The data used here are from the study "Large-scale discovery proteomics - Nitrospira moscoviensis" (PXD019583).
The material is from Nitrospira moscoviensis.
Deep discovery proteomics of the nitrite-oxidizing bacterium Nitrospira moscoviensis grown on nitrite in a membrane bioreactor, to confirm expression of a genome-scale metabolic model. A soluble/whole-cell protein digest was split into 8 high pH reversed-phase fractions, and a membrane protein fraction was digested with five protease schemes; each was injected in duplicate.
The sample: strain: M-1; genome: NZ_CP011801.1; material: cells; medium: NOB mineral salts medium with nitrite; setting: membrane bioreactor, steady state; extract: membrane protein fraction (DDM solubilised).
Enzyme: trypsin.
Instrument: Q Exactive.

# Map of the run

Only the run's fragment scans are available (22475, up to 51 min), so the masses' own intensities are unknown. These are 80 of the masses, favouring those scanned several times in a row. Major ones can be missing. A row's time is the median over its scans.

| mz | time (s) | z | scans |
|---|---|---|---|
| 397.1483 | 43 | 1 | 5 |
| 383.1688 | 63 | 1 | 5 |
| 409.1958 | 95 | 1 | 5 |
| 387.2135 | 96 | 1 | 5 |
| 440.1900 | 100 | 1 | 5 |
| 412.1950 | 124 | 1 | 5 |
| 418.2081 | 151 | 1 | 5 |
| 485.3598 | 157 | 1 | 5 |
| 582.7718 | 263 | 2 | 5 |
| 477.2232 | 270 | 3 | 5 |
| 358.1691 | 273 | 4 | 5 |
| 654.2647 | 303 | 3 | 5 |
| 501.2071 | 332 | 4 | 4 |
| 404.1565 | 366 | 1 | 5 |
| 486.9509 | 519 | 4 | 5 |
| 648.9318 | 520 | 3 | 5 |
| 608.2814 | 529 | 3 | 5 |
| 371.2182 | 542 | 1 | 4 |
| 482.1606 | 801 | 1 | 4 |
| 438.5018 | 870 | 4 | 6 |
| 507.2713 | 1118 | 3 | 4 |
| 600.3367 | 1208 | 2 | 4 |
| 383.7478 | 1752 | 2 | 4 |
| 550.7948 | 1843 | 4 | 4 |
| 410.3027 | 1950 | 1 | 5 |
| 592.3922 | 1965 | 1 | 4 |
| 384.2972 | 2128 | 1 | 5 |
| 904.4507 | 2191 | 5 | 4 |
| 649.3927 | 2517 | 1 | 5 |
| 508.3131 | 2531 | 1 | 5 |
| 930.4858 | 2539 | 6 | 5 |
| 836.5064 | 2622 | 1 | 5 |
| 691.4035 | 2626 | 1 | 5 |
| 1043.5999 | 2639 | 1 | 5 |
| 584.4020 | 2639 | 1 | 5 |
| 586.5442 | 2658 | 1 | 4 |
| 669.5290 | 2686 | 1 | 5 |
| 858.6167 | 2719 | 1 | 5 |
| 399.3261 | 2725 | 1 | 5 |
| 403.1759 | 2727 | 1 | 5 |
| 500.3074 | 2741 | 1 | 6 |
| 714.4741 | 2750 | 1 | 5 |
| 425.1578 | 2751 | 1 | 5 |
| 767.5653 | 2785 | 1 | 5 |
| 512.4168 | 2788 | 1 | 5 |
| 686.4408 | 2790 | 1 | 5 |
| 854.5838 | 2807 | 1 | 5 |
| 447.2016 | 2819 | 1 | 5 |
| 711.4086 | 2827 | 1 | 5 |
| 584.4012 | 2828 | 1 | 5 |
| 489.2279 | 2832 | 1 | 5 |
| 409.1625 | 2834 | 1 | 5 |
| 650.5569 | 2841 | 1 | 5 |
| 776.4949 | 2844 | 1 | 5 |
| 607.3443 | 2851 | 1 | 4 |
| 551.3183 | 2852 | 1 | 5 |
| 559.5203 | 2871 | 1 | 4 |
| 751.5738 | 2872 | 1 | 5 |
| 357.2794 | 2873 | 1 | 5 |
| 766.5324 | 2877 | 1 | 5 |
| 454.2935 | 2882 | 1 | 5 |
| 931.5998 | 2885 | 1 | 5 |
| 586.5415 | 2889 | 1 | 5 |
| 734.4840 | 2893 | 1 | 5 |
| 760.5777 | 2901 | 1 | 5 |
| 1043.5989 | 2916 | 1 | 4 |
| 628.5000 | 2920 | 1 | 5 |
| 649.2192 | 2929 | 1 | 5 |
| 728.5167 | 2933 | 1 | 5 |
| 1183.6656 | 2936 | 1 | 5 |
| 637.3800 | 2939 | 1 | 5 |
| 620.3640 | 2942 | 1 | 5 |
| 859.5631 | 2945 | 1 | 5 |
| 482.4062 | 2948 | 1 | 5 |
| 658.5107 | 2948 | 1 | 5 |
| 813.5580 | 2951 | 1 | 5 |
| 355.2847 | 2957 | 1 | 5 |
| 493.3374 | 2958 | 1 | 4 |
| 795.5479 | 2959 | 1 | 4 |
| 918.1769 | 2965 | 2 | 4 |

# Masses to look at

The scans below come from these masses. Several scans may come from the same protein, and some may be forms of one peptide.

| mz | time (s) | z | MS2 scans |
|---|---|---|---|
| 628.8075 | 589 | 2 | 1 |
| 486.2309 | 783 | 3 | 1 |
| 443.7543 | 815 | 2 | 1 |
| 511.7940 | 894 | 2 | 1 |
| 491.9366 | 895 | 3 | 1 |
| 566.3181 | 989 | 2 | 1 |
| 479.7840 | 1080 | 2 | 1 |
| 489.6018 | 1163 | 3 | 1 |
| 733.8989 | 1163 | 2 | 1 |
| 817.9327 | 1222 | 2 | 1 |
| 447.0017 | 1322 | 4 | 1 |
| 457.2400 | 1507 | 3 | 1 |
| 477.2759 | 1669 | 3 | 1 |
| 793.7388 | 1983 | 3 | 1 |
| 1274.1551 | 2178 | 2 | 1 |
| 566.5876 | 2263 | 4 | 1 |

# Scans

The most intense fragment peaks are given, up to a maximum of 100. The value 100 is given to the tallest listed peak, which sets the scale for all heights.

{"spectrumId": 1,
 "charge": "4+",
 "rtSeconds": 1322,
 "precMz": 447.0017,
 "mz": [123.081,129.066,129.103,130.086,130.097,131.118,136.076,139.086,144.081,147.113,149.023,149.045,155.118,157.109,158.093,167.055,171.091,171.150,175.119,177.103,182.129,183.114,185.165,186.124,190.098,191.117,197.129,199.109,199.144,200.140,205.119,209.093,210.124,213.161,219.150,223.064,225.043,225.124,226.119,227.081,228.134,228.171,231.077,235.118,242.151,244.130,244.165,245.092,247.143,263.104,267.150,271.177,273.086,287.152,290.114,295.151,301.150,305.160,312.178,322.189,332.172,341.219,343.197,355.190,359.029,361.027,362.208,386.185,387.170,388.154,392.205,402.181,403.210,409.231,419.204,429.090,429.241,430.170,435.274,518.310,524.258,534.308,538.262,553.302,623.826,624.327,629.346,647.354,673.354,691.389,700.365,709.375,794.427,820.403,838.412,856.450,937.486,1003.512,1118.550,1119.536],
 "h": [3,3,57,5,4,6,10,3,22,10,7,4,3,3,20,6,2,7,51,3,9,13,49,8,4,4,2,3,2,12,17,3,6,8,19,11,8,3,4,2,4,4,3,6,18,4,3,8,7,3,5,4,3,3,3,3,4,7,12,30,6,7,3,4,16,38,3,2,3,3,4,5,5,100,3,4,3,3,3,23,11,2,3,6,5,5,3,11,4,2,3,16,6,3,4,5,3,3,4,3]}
Explained peaks: y1 at 175.119; y2 at 312.178; y3 at 409.231; y3^2 at 205.119; y4 at 524.258; y6 at 709.375; y6^2 at 355.190; y7 at 856.450; y8 at 1003.512; y9 at 1118.550; y10^2 at 623.826; y11^2 at 673.354; b2 at 213.161; b3 at 341.219; y1-18 at 157.109; y1-17 at 158.093; y2-17 at 295.151; y3-17 at 392.205; a2 at 185.165; int(GKD) at 301.150; int(VKD) at 343.197; y10^2 iso1 at 624.327
Rank 1: VIQVVKDFFGKDPHR
Posterior probability: 99%

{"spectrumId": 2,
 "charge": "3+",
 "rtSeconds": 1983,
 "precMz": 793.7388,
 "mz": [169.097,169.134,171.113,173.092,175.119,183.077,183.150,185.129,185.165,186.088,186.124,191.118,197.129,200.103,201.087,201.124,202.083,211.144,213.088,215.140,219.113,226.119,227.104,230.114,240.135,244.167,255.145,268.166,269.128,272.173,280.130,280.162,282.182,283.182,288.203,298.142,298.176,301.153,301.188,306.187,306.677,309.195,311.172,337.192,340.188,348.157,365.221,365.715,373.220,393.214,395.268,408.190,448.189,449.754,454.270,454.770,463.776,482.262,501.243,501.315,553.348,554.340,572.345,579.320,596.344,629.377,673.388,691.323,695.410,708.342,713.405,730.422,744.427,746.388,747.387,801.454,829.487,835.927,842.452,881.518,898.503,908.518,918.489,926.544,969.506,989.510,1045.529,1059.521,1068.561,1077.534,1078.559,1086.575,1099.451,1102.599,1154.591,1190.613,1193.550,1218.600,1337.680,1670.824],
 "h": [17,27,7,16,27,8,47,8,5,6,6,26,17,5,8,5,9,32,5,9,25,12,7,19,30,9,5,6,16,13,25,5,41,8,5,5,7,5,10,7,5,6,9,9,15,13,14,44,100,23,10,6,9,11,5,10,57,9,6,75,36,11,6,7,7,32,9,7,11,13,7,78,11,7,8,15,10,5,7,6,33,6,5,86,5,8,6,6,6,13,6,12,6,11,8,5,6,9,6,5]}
Explained peaks: y1 at 175.119; y3 at 373.220; y4 at 501.315; y5 at 629.377; y6 at 730.422; y6^2 at 365.715; y7 at 829.487; y8 at 926.544; y8^2 at 463.776; y9 at 1077.534; y10 at 1190.613; y11 at 1337.680; b2 at 201.087; b3 at 298.142; b5 at 482.262; y5-18^2 at 306.187; y5-17^2 at 306.677; y8-18^2 at 454.770; y9-18 at 1059.521; b2-18 at 183.077; b3-18 at 280.130; b4-18 at 393.214; a2 at 173.092; a5 at 454.270; int(AP) at 169.097; int(PV-28) at 169.134; int(PL-28) at 183.150; int(LA) at 185.129; int(PV) at 197.129; int(IS) at 201.124; int(SN) at 202.083; int(PL) at 211.144; int(TQ) at 230.114; int(APL) at 282.182; int(PVT) at 298.176; int(SNV) at 301.153; int(PLAI) at 395.268; int(SNVM[+15.9949]) at 448.189; int(PLAISN) at 596.344
Rank 1: EAPLAISNVM[+15.9949]FLC[+47.9847]PVTQKPTR
Posterior probability: 90%

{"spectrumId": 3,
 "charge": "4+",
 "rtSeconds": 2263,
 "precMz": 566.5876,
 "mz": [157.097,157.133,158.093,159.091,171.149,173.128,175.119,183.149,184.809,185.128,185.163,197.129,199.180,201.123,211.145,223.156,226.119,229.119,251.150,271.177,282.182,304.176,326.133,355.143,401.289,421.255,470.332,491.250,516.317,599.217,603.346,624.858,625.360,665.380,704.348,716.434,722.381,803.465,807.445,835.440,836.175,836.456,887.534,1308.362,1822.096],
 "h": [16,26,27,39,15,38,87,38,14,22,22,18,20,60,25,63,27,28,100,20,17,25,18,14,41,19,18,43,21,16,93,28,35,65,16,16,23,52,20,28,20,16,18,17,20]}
Explained peaks: y1 at 175.119; y3 at 401.289; y4 at 516.317; y5 at 603.346; y6 at 716.434; y7 at 803.465; b2 at 251.150; b4 at 421.255; b12^2 at 624.858; y1-17 at 158.093; y2-17 at 271.177; b3-18 at 304.176; b13-18^2 at 665.380; a2 at 223.156; int(GV) at 157.097; int(LA-28) at 157.133; int(VT-28) at 173.128; int(LA) at 185.128; int(VT) at 201.123; int(DL) at 229.119; b12^2 iso1 at 625.360
Rank 1: HLAVTADRTIIGVLSISDLLR
Posterior probability: 90%

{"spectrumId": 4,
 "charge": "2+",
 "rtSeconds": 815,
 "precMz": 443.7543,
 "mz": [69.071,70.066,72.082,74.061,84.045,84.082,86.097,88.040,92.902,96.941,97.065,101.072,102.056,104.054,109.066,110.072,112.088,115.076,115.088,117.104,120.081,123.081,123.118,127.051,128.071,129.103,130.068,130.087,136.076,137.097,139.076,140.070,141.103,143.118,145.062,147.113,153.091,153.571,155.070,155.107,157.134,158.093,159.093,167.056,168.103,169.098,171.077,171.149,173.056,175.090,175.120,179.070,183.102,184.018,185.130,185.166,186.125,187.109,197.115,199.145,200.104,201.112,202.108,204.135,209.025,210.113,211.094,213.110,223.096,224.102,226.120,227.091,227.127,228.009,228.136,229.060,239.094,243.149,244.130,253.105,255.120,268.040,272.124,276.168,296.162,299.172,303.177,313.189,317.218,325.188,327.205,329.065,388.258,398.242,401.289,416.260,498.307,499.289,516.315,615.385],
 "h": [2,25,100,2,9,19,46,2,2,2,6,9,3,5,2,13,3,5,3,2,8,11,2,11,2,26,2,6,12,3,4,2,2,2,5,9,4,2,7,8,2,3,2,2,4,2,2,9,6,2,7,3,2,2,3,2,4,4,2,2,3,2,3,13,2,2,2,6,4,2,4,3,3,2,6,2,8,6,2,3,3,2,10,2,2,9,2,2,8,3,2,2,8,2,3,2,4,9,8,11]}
Explained peaks: y1 at 147.113; y2 at 204.135; y3 at 317.218; y4 at 388.258; y5 at 516.315; y6 at 615.385; b2 at 173.056; b3 at 272.124; y1-18 at 129.103; y1-17 at 130.087; y2-18 at 186.125; y2-17 at 187.109; y5-17 at 499.289; a2 at 145.062; a3 at 244.130; int(VQA) at 299.172; int(QAL) at 313.189; int(VVQ) at 327.205; int(VVQA) at 398.242; immonium V at 72.082; immonium Q-17 at 84.045; immonium K-17 at 84.082; immonium L/I at 86.097; immonium D at 88.040; immonium Q at 101.072
Rank 1: GDVVQALGK
Posterior probability: 99%

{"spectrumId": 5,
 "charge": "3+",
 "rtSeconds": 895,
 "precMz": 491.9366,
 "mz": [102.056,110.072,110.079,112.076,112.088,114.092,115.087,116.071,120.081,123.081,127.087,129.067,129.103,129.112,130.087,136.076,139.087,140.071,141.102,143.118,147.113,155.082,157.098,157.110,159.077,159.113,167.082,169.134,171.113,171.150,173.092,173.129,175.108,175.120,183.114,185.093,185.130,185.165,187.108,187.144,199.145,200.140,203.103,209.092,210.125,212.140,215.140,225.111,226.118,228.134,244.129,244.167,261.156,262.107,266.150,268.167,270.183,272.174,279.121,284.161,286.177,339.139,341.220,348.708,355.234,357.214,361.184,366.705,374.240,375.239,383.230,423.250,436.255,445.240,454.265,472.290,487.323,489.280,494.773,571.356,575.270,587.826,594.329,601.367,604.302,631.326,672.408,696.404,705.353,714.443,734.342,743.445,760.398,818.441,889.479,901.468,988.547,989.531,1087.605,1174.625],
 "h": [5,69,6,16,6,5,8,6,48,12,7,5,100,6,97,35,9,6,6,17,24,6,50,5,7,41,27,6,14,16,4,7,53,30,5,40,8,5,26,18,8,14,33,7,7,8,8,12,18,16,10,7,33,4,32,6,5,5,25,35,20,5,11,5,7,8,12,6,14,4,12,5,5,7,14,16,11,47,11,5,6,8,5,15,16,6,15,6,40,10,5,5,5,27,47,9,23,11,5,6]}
Explained peaks: y1 at 175.120; y3 at 361.184; y4 at 489.280; y5 at 604.302; y6 at 705.353; y7 at 818.441; y8 at 889.479; y8^2 at 445.240; y9 at 988.547; y9^2 at 494.773; y10 at 1087.605; y11 at 1174.625; y11^2 at 587.826; b2 at 203.103; y1-18 at 157.110; b2-18 at 185.093; a2 at 175.108; int(PSV-18) at 266.150; int(SVV-18) at 268.167; int(VVA) at 270.183; int(PSV) at 284.161; int(SVV) at 286.177; int(SVVA) at 357.214; int(PSVV) at 383.230; int(PSVVA) at 454.265; immonium E at 102.056; immonium R-17 at 112.088
Rank 1: TTPSVVAITDKGER
Posterior probability: 99%

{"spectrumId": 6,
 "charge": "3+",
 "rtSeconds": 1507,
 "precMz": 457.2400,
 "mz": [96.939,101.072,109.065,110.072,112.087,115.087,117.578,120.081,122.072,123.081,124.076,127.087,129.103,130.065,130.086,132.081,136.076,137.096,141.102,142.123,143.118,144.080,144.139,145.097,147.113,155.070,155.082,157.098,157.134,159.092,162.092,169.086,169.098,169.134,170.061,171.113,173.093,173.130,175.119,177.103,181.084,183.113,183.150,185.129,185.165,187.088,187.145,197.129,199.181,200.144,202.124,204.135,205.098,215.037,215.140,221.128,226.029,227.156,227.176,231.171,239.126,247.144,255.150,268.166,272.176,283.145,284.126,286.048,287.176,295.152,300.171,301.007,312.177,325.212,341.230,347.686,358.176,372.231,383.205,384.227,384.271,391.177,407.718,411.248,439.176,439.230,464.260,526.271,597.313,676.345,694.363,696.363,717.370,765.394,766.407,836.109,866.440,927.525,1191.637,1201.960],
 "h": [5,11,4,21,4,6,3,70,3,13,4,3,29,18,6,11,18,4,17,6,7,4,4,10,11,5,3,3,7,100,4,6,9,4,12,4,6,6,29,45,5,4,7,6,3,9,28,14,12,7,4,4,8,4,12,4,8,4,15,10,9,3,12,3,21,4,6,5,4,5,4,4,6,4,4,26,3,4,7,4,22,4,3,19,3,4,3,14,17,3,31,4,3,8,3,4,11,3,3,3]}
Explained peaks: y1 at 175.119; y2 at 312.177; y3 at 411.248; y4 at 526.271; y5 at 597.313; y6 at 694.363; y6^2 at 347.686; y7 at 765.394; y7^2 at 383.205; y8 at 866.440; b2 at 205.098; b3 at 391.177; b6 at 676.345; y2-17 at 295.152; b2-18 at 187.088; a2 at 177.103; int(AP-28) at 141.102; int(TA-28) at 145.097; int(TA-18) at 155.082; int(AP) at 169.098; int(TA) at 173.093; int(LT-28) at 187.145; int(LT-18) at 197.129; int(LT) at 215.140; int(WL-28) at 272.176; int(PAD) at 284.126; int(WL) at 300.171; immonium H at 110.072; immonium R-17 at 112.087; immonium F at 120.081; immonium W at 159.092
Rank 1: GFWLTAPADVHR
Posterior probability: 99%

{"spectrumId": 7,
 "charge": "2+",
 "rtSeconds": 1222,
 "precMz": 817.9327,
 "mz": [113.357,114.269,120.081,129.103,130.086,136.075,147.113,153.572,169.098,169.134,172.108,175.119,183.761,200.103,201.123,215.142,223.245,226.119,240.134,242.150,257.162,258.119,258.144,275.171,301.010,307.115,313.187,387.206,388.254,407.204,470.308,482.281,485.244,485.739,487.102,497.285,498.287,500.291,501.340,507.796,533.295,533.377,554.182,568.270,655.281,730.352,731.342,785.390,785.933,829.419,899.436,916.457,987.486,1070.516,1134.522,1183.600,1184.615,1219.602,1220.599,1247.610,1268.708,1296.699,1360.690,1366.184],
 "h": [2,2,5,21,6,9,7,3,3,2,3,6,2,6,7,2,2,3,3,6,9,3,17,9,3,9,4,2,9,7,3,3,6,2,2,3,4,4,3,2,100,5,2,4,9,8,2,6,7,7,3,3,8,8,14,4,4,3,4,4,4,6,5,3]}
Explained peaks: y1 at 147.113; y2 at 275.171; y3 at 388.254; y4 at 501.340; b3 at 407.204; b6 at 730.352; b7 at 829.419; b8 at 916.457; b9 at 987.486; b10 at 1134.522; b11 at 1247.610; b12 at 1360.690; y1-18 at 129.103; y1-17 at 130.086; y2-18 at 257.162; y2-17 at 258.144; b9-18^2 at 485.244; b9-17^2 at 485.739; b12-64 at 1296.699; parent-64^2 at 785.933; immonium Y at 136.075
Rank 1: RYSPPEVSAM[+15.9949]ILQK
Posterior probability: 99%

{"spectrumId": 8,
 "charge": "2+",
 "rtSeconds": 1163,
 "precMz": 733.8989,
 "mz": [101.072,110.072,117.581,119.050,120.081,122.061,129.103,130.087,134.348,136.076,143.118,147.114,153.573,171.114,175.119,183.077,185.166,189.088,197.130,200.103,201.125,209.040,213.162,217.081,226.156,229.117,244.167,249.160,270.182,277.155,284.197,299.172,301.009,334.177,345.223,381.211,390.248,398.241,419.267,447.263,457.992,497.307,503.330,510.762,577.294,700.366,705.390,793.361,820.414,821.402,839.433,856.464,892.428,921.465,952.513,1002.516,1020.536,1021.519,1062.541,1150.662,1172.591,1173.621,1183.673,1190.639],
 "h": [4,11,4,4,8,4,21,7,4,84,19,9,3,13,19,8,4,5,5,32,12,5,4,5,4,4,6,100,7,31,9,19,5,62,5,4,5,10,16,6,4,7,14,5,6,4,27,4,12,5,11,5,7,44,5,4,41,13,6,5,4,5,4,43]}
Explained peaks: y1 at 147.114; y3 at 390.248; y4 at 503.330; y6 at 705.390; y7 at 820.414; y8 at 921.465; y9 at 1020.536; y11 at 1190.639; b2 at 277.155; b3 at 334.177; b4 at 447.263; y1-18 at 129.103; y1-17 at 130.087; y9-18 at 1002.516; y11-17 at 1173.621; a2 at 249.160; a4 at 419.267; int(IG-28) at 143.118; int(IG) at 171.114; int(IV-28) at 185.166; int(TD-28) at 189.088; int(VT) at 201.125; int(IV) at 213.162; int(TD) at 217.081; int(DL) at 229.117; int(GIV) at 270.182; int(IGI) at 284.197; immonium Y at 136.076
Rank 1: YIGIVTDSDLSRK
Posterior probability: 99%
Looks chimeric with: AQVVVIPERELGR [z=2] - y1 at 175.119; b2 at 200.103; b3 at 299.172; y3 at 345.223; b4 at 398.241; b5 at 497.307; y7 at 856.464

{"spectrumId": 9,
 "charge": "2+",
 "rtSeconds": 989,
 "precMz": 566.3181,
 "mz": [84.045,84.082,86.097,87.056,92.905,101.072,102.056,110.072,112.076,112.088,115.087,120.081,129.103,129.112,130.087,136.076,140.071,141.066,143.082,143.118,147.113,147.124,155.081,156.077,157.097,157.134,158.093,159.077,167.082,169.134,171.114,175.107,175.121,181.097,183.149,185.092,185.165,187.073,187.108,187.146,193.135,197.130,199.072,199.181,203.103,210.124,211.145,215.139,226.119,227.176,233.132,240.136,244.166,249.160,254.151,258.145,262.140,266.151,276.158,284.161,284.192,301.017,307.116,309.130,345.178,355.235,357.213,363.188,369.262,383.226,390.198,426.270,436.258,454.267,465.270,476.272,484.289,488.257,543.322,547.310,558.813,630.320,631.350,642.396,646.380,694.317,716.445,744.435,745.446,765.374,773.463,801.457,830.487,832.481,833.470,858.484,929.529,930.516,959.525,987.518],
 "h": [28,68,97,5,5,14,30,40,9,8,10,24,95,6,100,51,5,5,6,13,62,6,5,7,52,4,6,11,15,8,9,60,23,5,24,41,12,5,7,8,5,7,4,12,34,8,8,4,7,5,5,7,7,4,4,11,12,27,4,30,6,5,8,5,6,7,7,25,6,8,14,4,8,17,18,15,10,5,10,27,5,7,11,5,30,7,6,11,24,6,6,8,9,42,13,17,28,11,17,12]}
Against scan 5, the neutral mass is about 342.17 Da lighter. The peaks in common include scan 5's b2. Moved by the same mass: scan 5's y4 to 147.113 (y1 here), y5 to 262.140 (y2 here), y6 to 363.188 (y3 here), y7 to 476.272 (y4 here), y8 to 547.310 (y5 here).
Explained peaks: y1 at 147.113; y2 at 262.140; y3 at 363.188; y4 at 476.272; y5 at 547.310; y6 at 646.380; y7 at 745.446; y8 at 832.481; y9 at 929.529; y9^2 at 465.270; b2 at 203.103; y1-18 at 129.103; y1-17 at 130.087; y3-18 at 345.178; b2-18 at 185.092; a2 at 175.107; int(PSV-18) at 266.151; int(PSV) at 284.161; int(SVVA) at 357.213; int(PSVVA) at 454.267; immonium K-17 at 84.082; immonium L/I at 86.097
Rank 1: TTPSVVAITDK
Posterior probability: 99%

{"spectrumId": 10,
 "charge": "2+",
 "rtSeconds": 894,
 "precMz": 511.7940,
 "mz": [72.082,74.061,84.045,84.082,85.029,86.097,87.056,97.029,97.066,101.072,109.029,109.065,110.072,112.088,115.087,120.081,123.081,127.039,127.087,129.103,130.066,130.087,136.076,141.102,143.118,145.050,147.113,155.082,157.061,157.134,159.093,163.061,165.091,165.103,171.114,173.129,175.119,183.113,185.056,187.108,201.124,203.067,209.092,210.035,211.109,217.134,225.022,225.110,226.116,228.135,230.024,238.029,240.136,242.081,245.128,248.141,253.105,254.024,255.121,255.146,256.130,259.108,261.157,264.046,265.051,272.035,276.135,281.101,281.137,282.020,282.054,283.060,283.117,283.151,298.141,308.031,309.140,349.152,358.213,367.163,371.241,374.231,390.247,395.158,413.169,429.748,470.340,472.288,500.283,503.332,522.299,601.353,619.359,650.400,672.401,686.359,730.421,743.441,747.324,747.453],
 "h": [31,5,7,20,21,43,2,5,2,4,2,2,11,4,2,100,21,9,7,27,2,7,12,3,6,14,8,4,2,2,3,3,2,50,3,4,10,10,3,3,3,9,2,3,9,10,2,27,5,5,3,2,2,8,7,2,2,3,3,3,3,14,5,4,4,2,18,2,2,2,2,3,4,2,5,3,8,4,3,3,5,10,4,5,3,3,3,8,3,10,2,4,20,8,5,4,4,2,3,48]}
Explained peaks: y1 at 147.113; y3 at 390.247; y4 at 503.332; y5 at 650.400; y6 at 747.453; y6^2 at 374.231; b2 at 276.135; y1-18 at 129.103; y1-17 at 130.087; y6-17 at 730.421; y7-17^2 at 429.748; b2-17 at 259.108; a2 at 248.141; int(PFL) at 358.213; immonium Q-17 at 84.045; immonium K-17 at 84.082; immonium L/I at 86.097; immonium Q at 101.072; immonium R-17 at 112.088; immonium F at 120.081
Rank 1: FQPFLSRK
Posterior probability: 99%

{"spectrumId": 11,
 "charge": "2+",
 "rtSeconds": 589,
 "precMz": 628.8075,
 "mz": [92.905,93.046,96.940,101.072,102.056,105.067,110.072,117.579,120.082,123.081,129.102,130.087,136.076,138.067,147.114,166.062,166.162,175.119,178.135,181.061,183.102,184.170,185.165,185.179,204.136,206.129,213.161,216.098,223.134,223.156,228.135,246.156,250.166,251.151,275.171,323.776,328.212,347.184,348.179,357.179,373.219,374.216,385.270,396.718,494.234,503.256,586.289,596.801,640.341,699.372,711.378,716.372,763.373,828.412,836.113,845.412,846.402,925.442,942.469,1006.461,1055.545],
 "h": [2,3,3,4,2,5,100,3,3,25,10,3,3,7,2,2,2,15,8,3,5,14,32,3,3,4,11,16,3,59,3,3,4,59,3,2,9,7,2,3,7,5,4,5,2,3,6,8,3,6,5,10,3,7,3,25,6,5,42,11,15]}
Explained peaks: y1 at 175.119; y2 at 246.156; y3 at 374.216; y4 at 503.256; y6 at 763.373; y8 at 1006.461; b2 at 251.151; b4 at 494.234; y8-64 at 942.469; y9-64 at 1055.545; b3-18 at 347.184; a2 at 223.156; int(LN) at 228.135; int(LNE) at 357.179; immonium Q at 101.072; immonium E at 102.056; immonium H at 110.072
Rank 1: HLNELM[+15.9949]EQAR
Posterior probability: 99%

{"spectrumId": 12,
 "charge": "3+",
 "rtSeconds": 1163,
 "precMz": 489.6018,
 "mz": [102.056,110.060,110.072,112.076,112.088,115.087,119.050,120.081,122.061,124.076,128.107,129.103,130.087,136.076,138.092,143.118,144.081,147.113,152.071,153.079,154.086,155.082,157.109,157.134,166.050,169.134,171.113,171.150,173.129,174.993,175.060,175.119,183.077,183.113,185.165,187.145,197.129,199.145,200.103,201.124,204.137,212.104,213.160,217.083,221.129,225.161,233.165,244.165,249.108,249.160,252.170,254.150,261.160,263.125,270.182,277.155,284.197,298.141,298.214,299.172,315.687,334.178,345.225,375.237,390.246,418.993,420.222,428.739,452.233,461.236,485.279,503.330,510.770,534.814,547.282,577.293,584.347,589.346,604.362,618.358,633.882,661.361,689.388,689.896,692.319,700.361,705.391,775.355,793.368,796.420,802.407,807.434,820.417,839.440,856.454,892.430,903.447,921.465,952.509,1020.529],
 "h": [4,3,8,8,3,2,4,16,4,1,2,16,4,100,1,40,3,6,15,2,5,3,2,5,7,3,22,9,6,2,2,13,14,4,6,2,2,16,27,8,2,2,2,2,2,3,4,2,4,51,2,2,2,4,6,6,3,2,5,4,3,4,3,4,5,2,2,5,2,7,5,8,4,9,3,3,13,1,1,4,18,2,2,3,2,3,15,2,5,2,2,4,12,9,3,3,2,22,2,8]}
Same neutral mass as scan 8, at another charge and at about the same time. Shared peaks include scan 8's b3, y1, y3, y4, y6, y7, y8 and y9.
Explained peaks: y1 at 147.113; y3 at 390.246; y4 at 503.330; y4^2 at 252.170; y5 at 618.358; y6 at 705.391; y7 at 820.417; y8 at 921.465; y8^2 at 461.236; y9 at 1020.529; y9^2 at 510.770; b2 at 277.155; b3 at 334.178; y1-18 at 129.103; y1-17 at 130.087; y7-18 at 802.407; y8-18 at 903.447; y8-18^2 at 452.233; a2 at 249.160; int(GIV) at 270.182; int(IGI) at 284.197; immonium R-17 at 112.088; immonium Y at 136.076
Rank 1: YIGIVTDSDLSRK
Posterior probability: 99%

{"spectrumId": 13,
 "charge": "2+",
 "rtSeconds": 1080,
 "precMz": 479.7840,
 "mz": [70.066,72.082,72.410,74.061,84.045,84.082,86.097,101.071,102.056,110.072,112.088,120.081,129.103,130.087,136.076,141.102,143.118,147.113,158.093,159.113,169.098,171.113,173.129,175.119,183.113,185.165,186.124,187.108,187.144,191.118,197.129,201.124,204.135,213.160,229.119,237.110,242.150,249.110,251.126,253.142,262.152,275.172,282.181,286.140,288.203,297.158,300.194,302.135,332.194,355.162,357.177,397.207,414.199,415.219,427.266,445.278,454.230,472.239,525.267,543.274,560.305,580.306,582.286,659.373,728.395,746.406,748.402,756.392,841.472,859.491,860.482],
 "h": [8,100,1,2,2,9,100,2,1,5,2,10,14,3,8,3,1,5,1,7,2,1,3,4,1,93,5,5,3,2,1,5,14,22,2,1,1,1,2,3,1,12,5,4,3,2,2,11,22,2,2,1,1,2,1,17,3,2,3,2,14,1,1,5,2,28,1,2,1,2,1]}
Explained peaks: y1 at 147.113; y2 at 204.135; y3 at 275.172; y4 at 332.194; y5 at 445.278; y6 at 560.305; y7 at 659.373; y8 at 746.406; y9 at 859.491; b2 at 213.160; b3 at 300.194; y1-18 at 129.103; y1-17 at 130.087; y2-18 at 186.124; y2-17 at 187.108; y6-17 at 543.274; y8-18 at 728.395; y9-18 at 841.472; b3-18 at 282.181; a2 at 185.165; int(LG-28) at 143.118; int(LG) at 171.113; int(LS-28) at 173.129; int(LS-18) at 183.113; int(LS) at 201.124; int(DL) at 229.119; int(LGA) at 242.150; int(DLG) at 286.140; int(SVD) at 302.135; int(DLGA) at 357.177; int(LSVD) at 415.219; immonium V at 72.082; immonium K-17 at 84.082; immonium L/I at 86.097
Rank 1: VLSVDLGAGK
Posterior probability: 99%

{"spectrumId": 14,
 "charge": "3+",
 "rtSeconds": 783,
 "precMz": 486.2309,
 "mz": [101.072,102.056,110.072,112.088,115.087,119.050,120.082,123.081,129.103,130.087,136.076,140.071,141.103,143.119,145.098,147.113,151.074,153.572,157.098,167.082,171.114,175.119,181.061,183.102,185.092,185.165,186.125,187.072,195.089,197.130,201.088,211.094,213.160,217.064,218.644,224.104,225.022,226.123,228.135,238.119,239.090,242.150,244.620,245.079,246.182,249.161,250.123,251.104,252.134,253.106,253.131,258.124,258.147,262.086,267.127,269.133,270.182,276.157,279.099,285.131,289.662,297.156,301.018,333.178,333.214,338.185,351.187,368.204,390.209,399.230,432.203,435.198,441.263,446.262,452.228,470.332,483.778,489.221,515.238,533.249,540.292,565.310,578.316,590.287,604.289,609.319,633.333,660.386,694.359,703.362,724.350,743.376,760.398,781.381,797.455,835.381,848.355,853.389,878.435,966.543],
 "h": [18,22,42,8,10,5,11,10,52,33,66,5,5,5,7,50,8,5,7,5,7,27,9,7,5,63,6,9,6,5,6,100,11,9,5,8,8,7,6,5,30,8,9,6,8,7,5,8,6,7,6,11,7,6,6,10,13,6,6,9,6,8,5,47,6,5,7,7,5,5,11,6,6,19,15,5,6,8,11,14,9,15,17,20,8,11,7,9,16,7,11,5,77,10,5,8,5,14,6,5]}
Explained peaks: y1 at 147.113; y2 at 276.157; y3 at 333.178; y4 at 446.262; y5 at 609.319; y6 at 724.350; y7 at 853.389; b3 at 432.203; b4 at 533.249; b4^2 at 267.127; b5 at 604.289; b7 at 848.355; y1-18 at 129.103; y1-17 at 130.087; y2-18 at 258.147; y7-18 at 835.381; b3-64 at 368.204; b4-18 at 515.238; b4-18^2 at 258.124; b5-64 at 540.292; immonium Q at 101.072; immonium E at 102.056; immonium R-17 at 112.088; immonium Y at 136.076
Rank 1: M[+15.9949]RQTAEDYLGEK
Posterior probability: 99%
Looks chimeric with: VIGLAESQR [z=2] - y1 at 175.119; b2 at 213.160; b3 at 270.182; y3 at 390.209; y5 at 590.287; y7 at 760.398

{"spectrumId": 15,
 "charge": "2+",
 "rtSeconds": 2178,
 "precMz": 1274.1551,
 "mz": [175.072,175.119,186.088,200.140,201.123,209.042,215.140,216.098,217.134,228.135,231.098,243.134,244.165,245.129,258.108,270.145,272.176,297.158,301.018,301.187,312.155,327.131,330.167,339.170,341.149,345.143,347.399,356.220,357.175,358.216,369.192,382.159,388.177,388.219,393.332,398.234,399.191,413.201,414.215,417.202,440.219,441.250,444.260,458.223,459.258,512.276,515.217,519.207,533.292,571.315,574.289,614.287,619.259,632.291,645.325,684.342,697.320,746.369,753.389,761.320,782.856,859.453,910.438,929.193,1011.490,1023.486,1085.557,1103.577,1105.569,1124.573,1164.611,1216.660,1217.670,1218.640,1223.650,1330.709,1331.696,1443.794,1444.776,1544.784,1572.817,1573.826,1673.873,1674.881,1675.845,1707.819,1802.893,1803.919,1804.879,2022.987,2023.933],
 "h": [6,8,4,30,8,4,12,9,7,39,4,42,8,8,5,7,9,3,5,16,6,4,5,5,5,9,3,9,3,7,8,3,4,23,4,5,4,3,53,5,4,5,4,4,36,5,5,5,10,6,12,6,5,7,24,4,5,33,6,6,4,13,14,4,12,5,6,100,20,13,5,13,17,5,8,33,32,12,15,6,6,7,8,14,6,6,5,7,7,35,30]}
Explained peaks: y2 at 244.165; y3 at 301.187; y4 at 388.219; y5 at 459.258; y6 at 574.289; y7 at 645.325; y8 at 746.369; y9 at 859.453; y11 at 1103.577; y12 at 1216.660; y13 at 1330.709; y14 at 1443.794; y15 at 1572.817; y16 at 1673.873; b2 at 243.134; b3 at 356.220; y5-18 at 441.250; y11-18 at 1085.557; b5-18 at 512.276; a2 at 215.140; int(ASG) at 216.098; int(ADA) at 258.108; int(ELS-18) at 312.155; int(SQE-18) at 327.131; int(ELS) at 330.167; int(EIN-18) at 339.170; int(SQE) at 345.143; int(EIN) at 357.175; int(LPF) at 358.216; int(ELSS) at 417.202; int(TEIN) at 458.223; y12 iso1 at 1217.670; y15 iso1 at 1573.826; y16 iso1 at 1674.881
Rank 1: IELSSSQETEINLPFITADASGPK
Posterior probability: 99%

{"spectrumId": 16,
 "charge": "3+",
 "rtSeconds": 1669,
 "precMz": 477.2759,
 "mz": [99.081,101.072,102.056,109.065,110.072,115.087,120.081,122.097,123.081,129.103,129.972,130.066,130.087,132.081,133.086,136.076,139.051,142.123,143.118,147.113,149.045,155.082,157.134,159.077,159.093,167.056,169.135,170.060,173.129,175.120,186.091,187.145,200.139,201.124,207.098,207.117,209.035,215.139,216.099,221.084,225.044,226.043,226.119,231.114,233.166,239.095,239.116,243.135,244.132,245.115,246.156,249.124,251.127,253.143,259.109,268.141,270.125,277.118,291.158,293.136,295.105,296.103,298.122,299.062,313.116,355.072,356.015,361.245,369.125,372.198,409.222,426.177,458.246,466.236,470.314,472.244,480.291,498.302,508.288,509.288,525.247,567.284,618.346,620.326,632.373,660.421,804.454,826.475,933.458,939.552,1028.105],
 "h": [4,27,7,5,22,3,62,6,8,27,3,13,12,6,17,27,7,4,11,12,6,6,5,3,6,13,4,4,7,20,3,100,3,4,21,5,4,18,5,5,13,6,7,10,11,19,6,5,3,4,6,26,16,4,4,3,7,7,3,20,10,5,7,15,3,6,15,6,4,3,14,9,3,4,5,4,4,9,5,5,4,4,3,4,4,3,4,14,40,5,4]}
Explained peaks: y1 at 147.113; y3 at 361.245; y4 at 498.302; y7 at 826.475; y8 at 939.552; b2 at 215.139; y1-18 at 129.103; y1-17 at 130.087; y4-18 at 480.291; a2 at 187.145; immonium Q at 101.072; immonium E at 102.056; immonium H at 110.072; immonium F at 120.081
Rank 1: TLEFLSQIHTLK
Posterior probability: 98%

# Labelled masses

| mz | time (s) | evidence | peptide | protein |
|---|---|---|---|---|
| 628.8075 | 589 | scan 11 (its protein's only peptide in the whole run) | HLNELM[+15.9949]EQAR | DUF948 domain-containing protein (A0A0K2GFT8) (rests on one peptide) |
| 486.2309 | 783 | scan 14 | M[+15.9949]RQTAEDYLGEK | dnaK |
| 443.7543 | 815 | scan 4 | GDVVQALGK | rplX |
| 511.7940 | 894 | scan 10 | FQPFLSRK | CBS domain-containing protein (A0A0K2G9R5) |
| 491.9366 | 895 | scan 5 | TTPSVVAITDKGER | dnaK |
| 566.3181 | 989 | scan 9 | TTPSVVAITDK | dnaK |
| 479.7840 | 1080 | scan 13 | VLSVDLGAGK | rplX |
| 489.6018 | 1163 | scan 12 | YIGIVTDSDLSRK | CBS domain-containing protein (A0A0K2G9R5) |
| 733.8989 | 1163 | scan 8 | YIGIVTDSDLSRK | CBS domain-containing protein (A0A0K2G9R5) |
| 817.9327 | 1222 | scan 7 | RYSPPEVSAM[+15.9949]ILQK | dnaK |
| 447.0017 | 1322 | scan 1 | VIQVVKDFFGKDPHR | dnaK |
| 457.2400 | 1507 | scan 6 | GFWLTAPADVHR | Polymerase nucleotidyl transferase domain-containing protein (A0A0K2GAX1) |
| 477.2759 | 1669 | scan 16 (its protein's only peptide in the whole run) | TLEFLSQIHTLK | Putative Helicase (C-terminal) (A0A0K2GCZ6) (rests on one peptide) |
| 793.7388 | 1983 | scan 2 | EAPLAISNVM[+15.9949]FLC[+47.9847]PVTQKPTR | rplX |
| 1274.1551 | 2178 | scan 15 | IELSSSQETEINLPFITADASGPK | dnaK |
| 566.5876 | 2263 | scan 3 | HLAVTADRTIIGVLSISDLLR | CBS domain-containing protein (A0A0K2G9R5) |

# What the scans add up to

- Scans 1, 5, 7, 9, 14 and 15: 6 peptides of Chaperone protein DnaK (dnaK, A0A0K2GDF1). These scans cover residues 35-48, 109-134, 266-289 and 344-358 of its 639 residues.
- Scans 2, 4 and 13: 3 peptides of Large ribosomal subunit protein uL24 (rplX, A0A0K2G9M7). These scans cover residues 2-10, 33-42 and 70-90 of its 113 residues.
- Scans 3, 8, 10 and 12: 3 peptides of CBS domain-containing protein (NITMOv2_1283, A0A0K2G9R5). These scans cover residues 57-64, 201-213 and 257-277 of its 283 residues.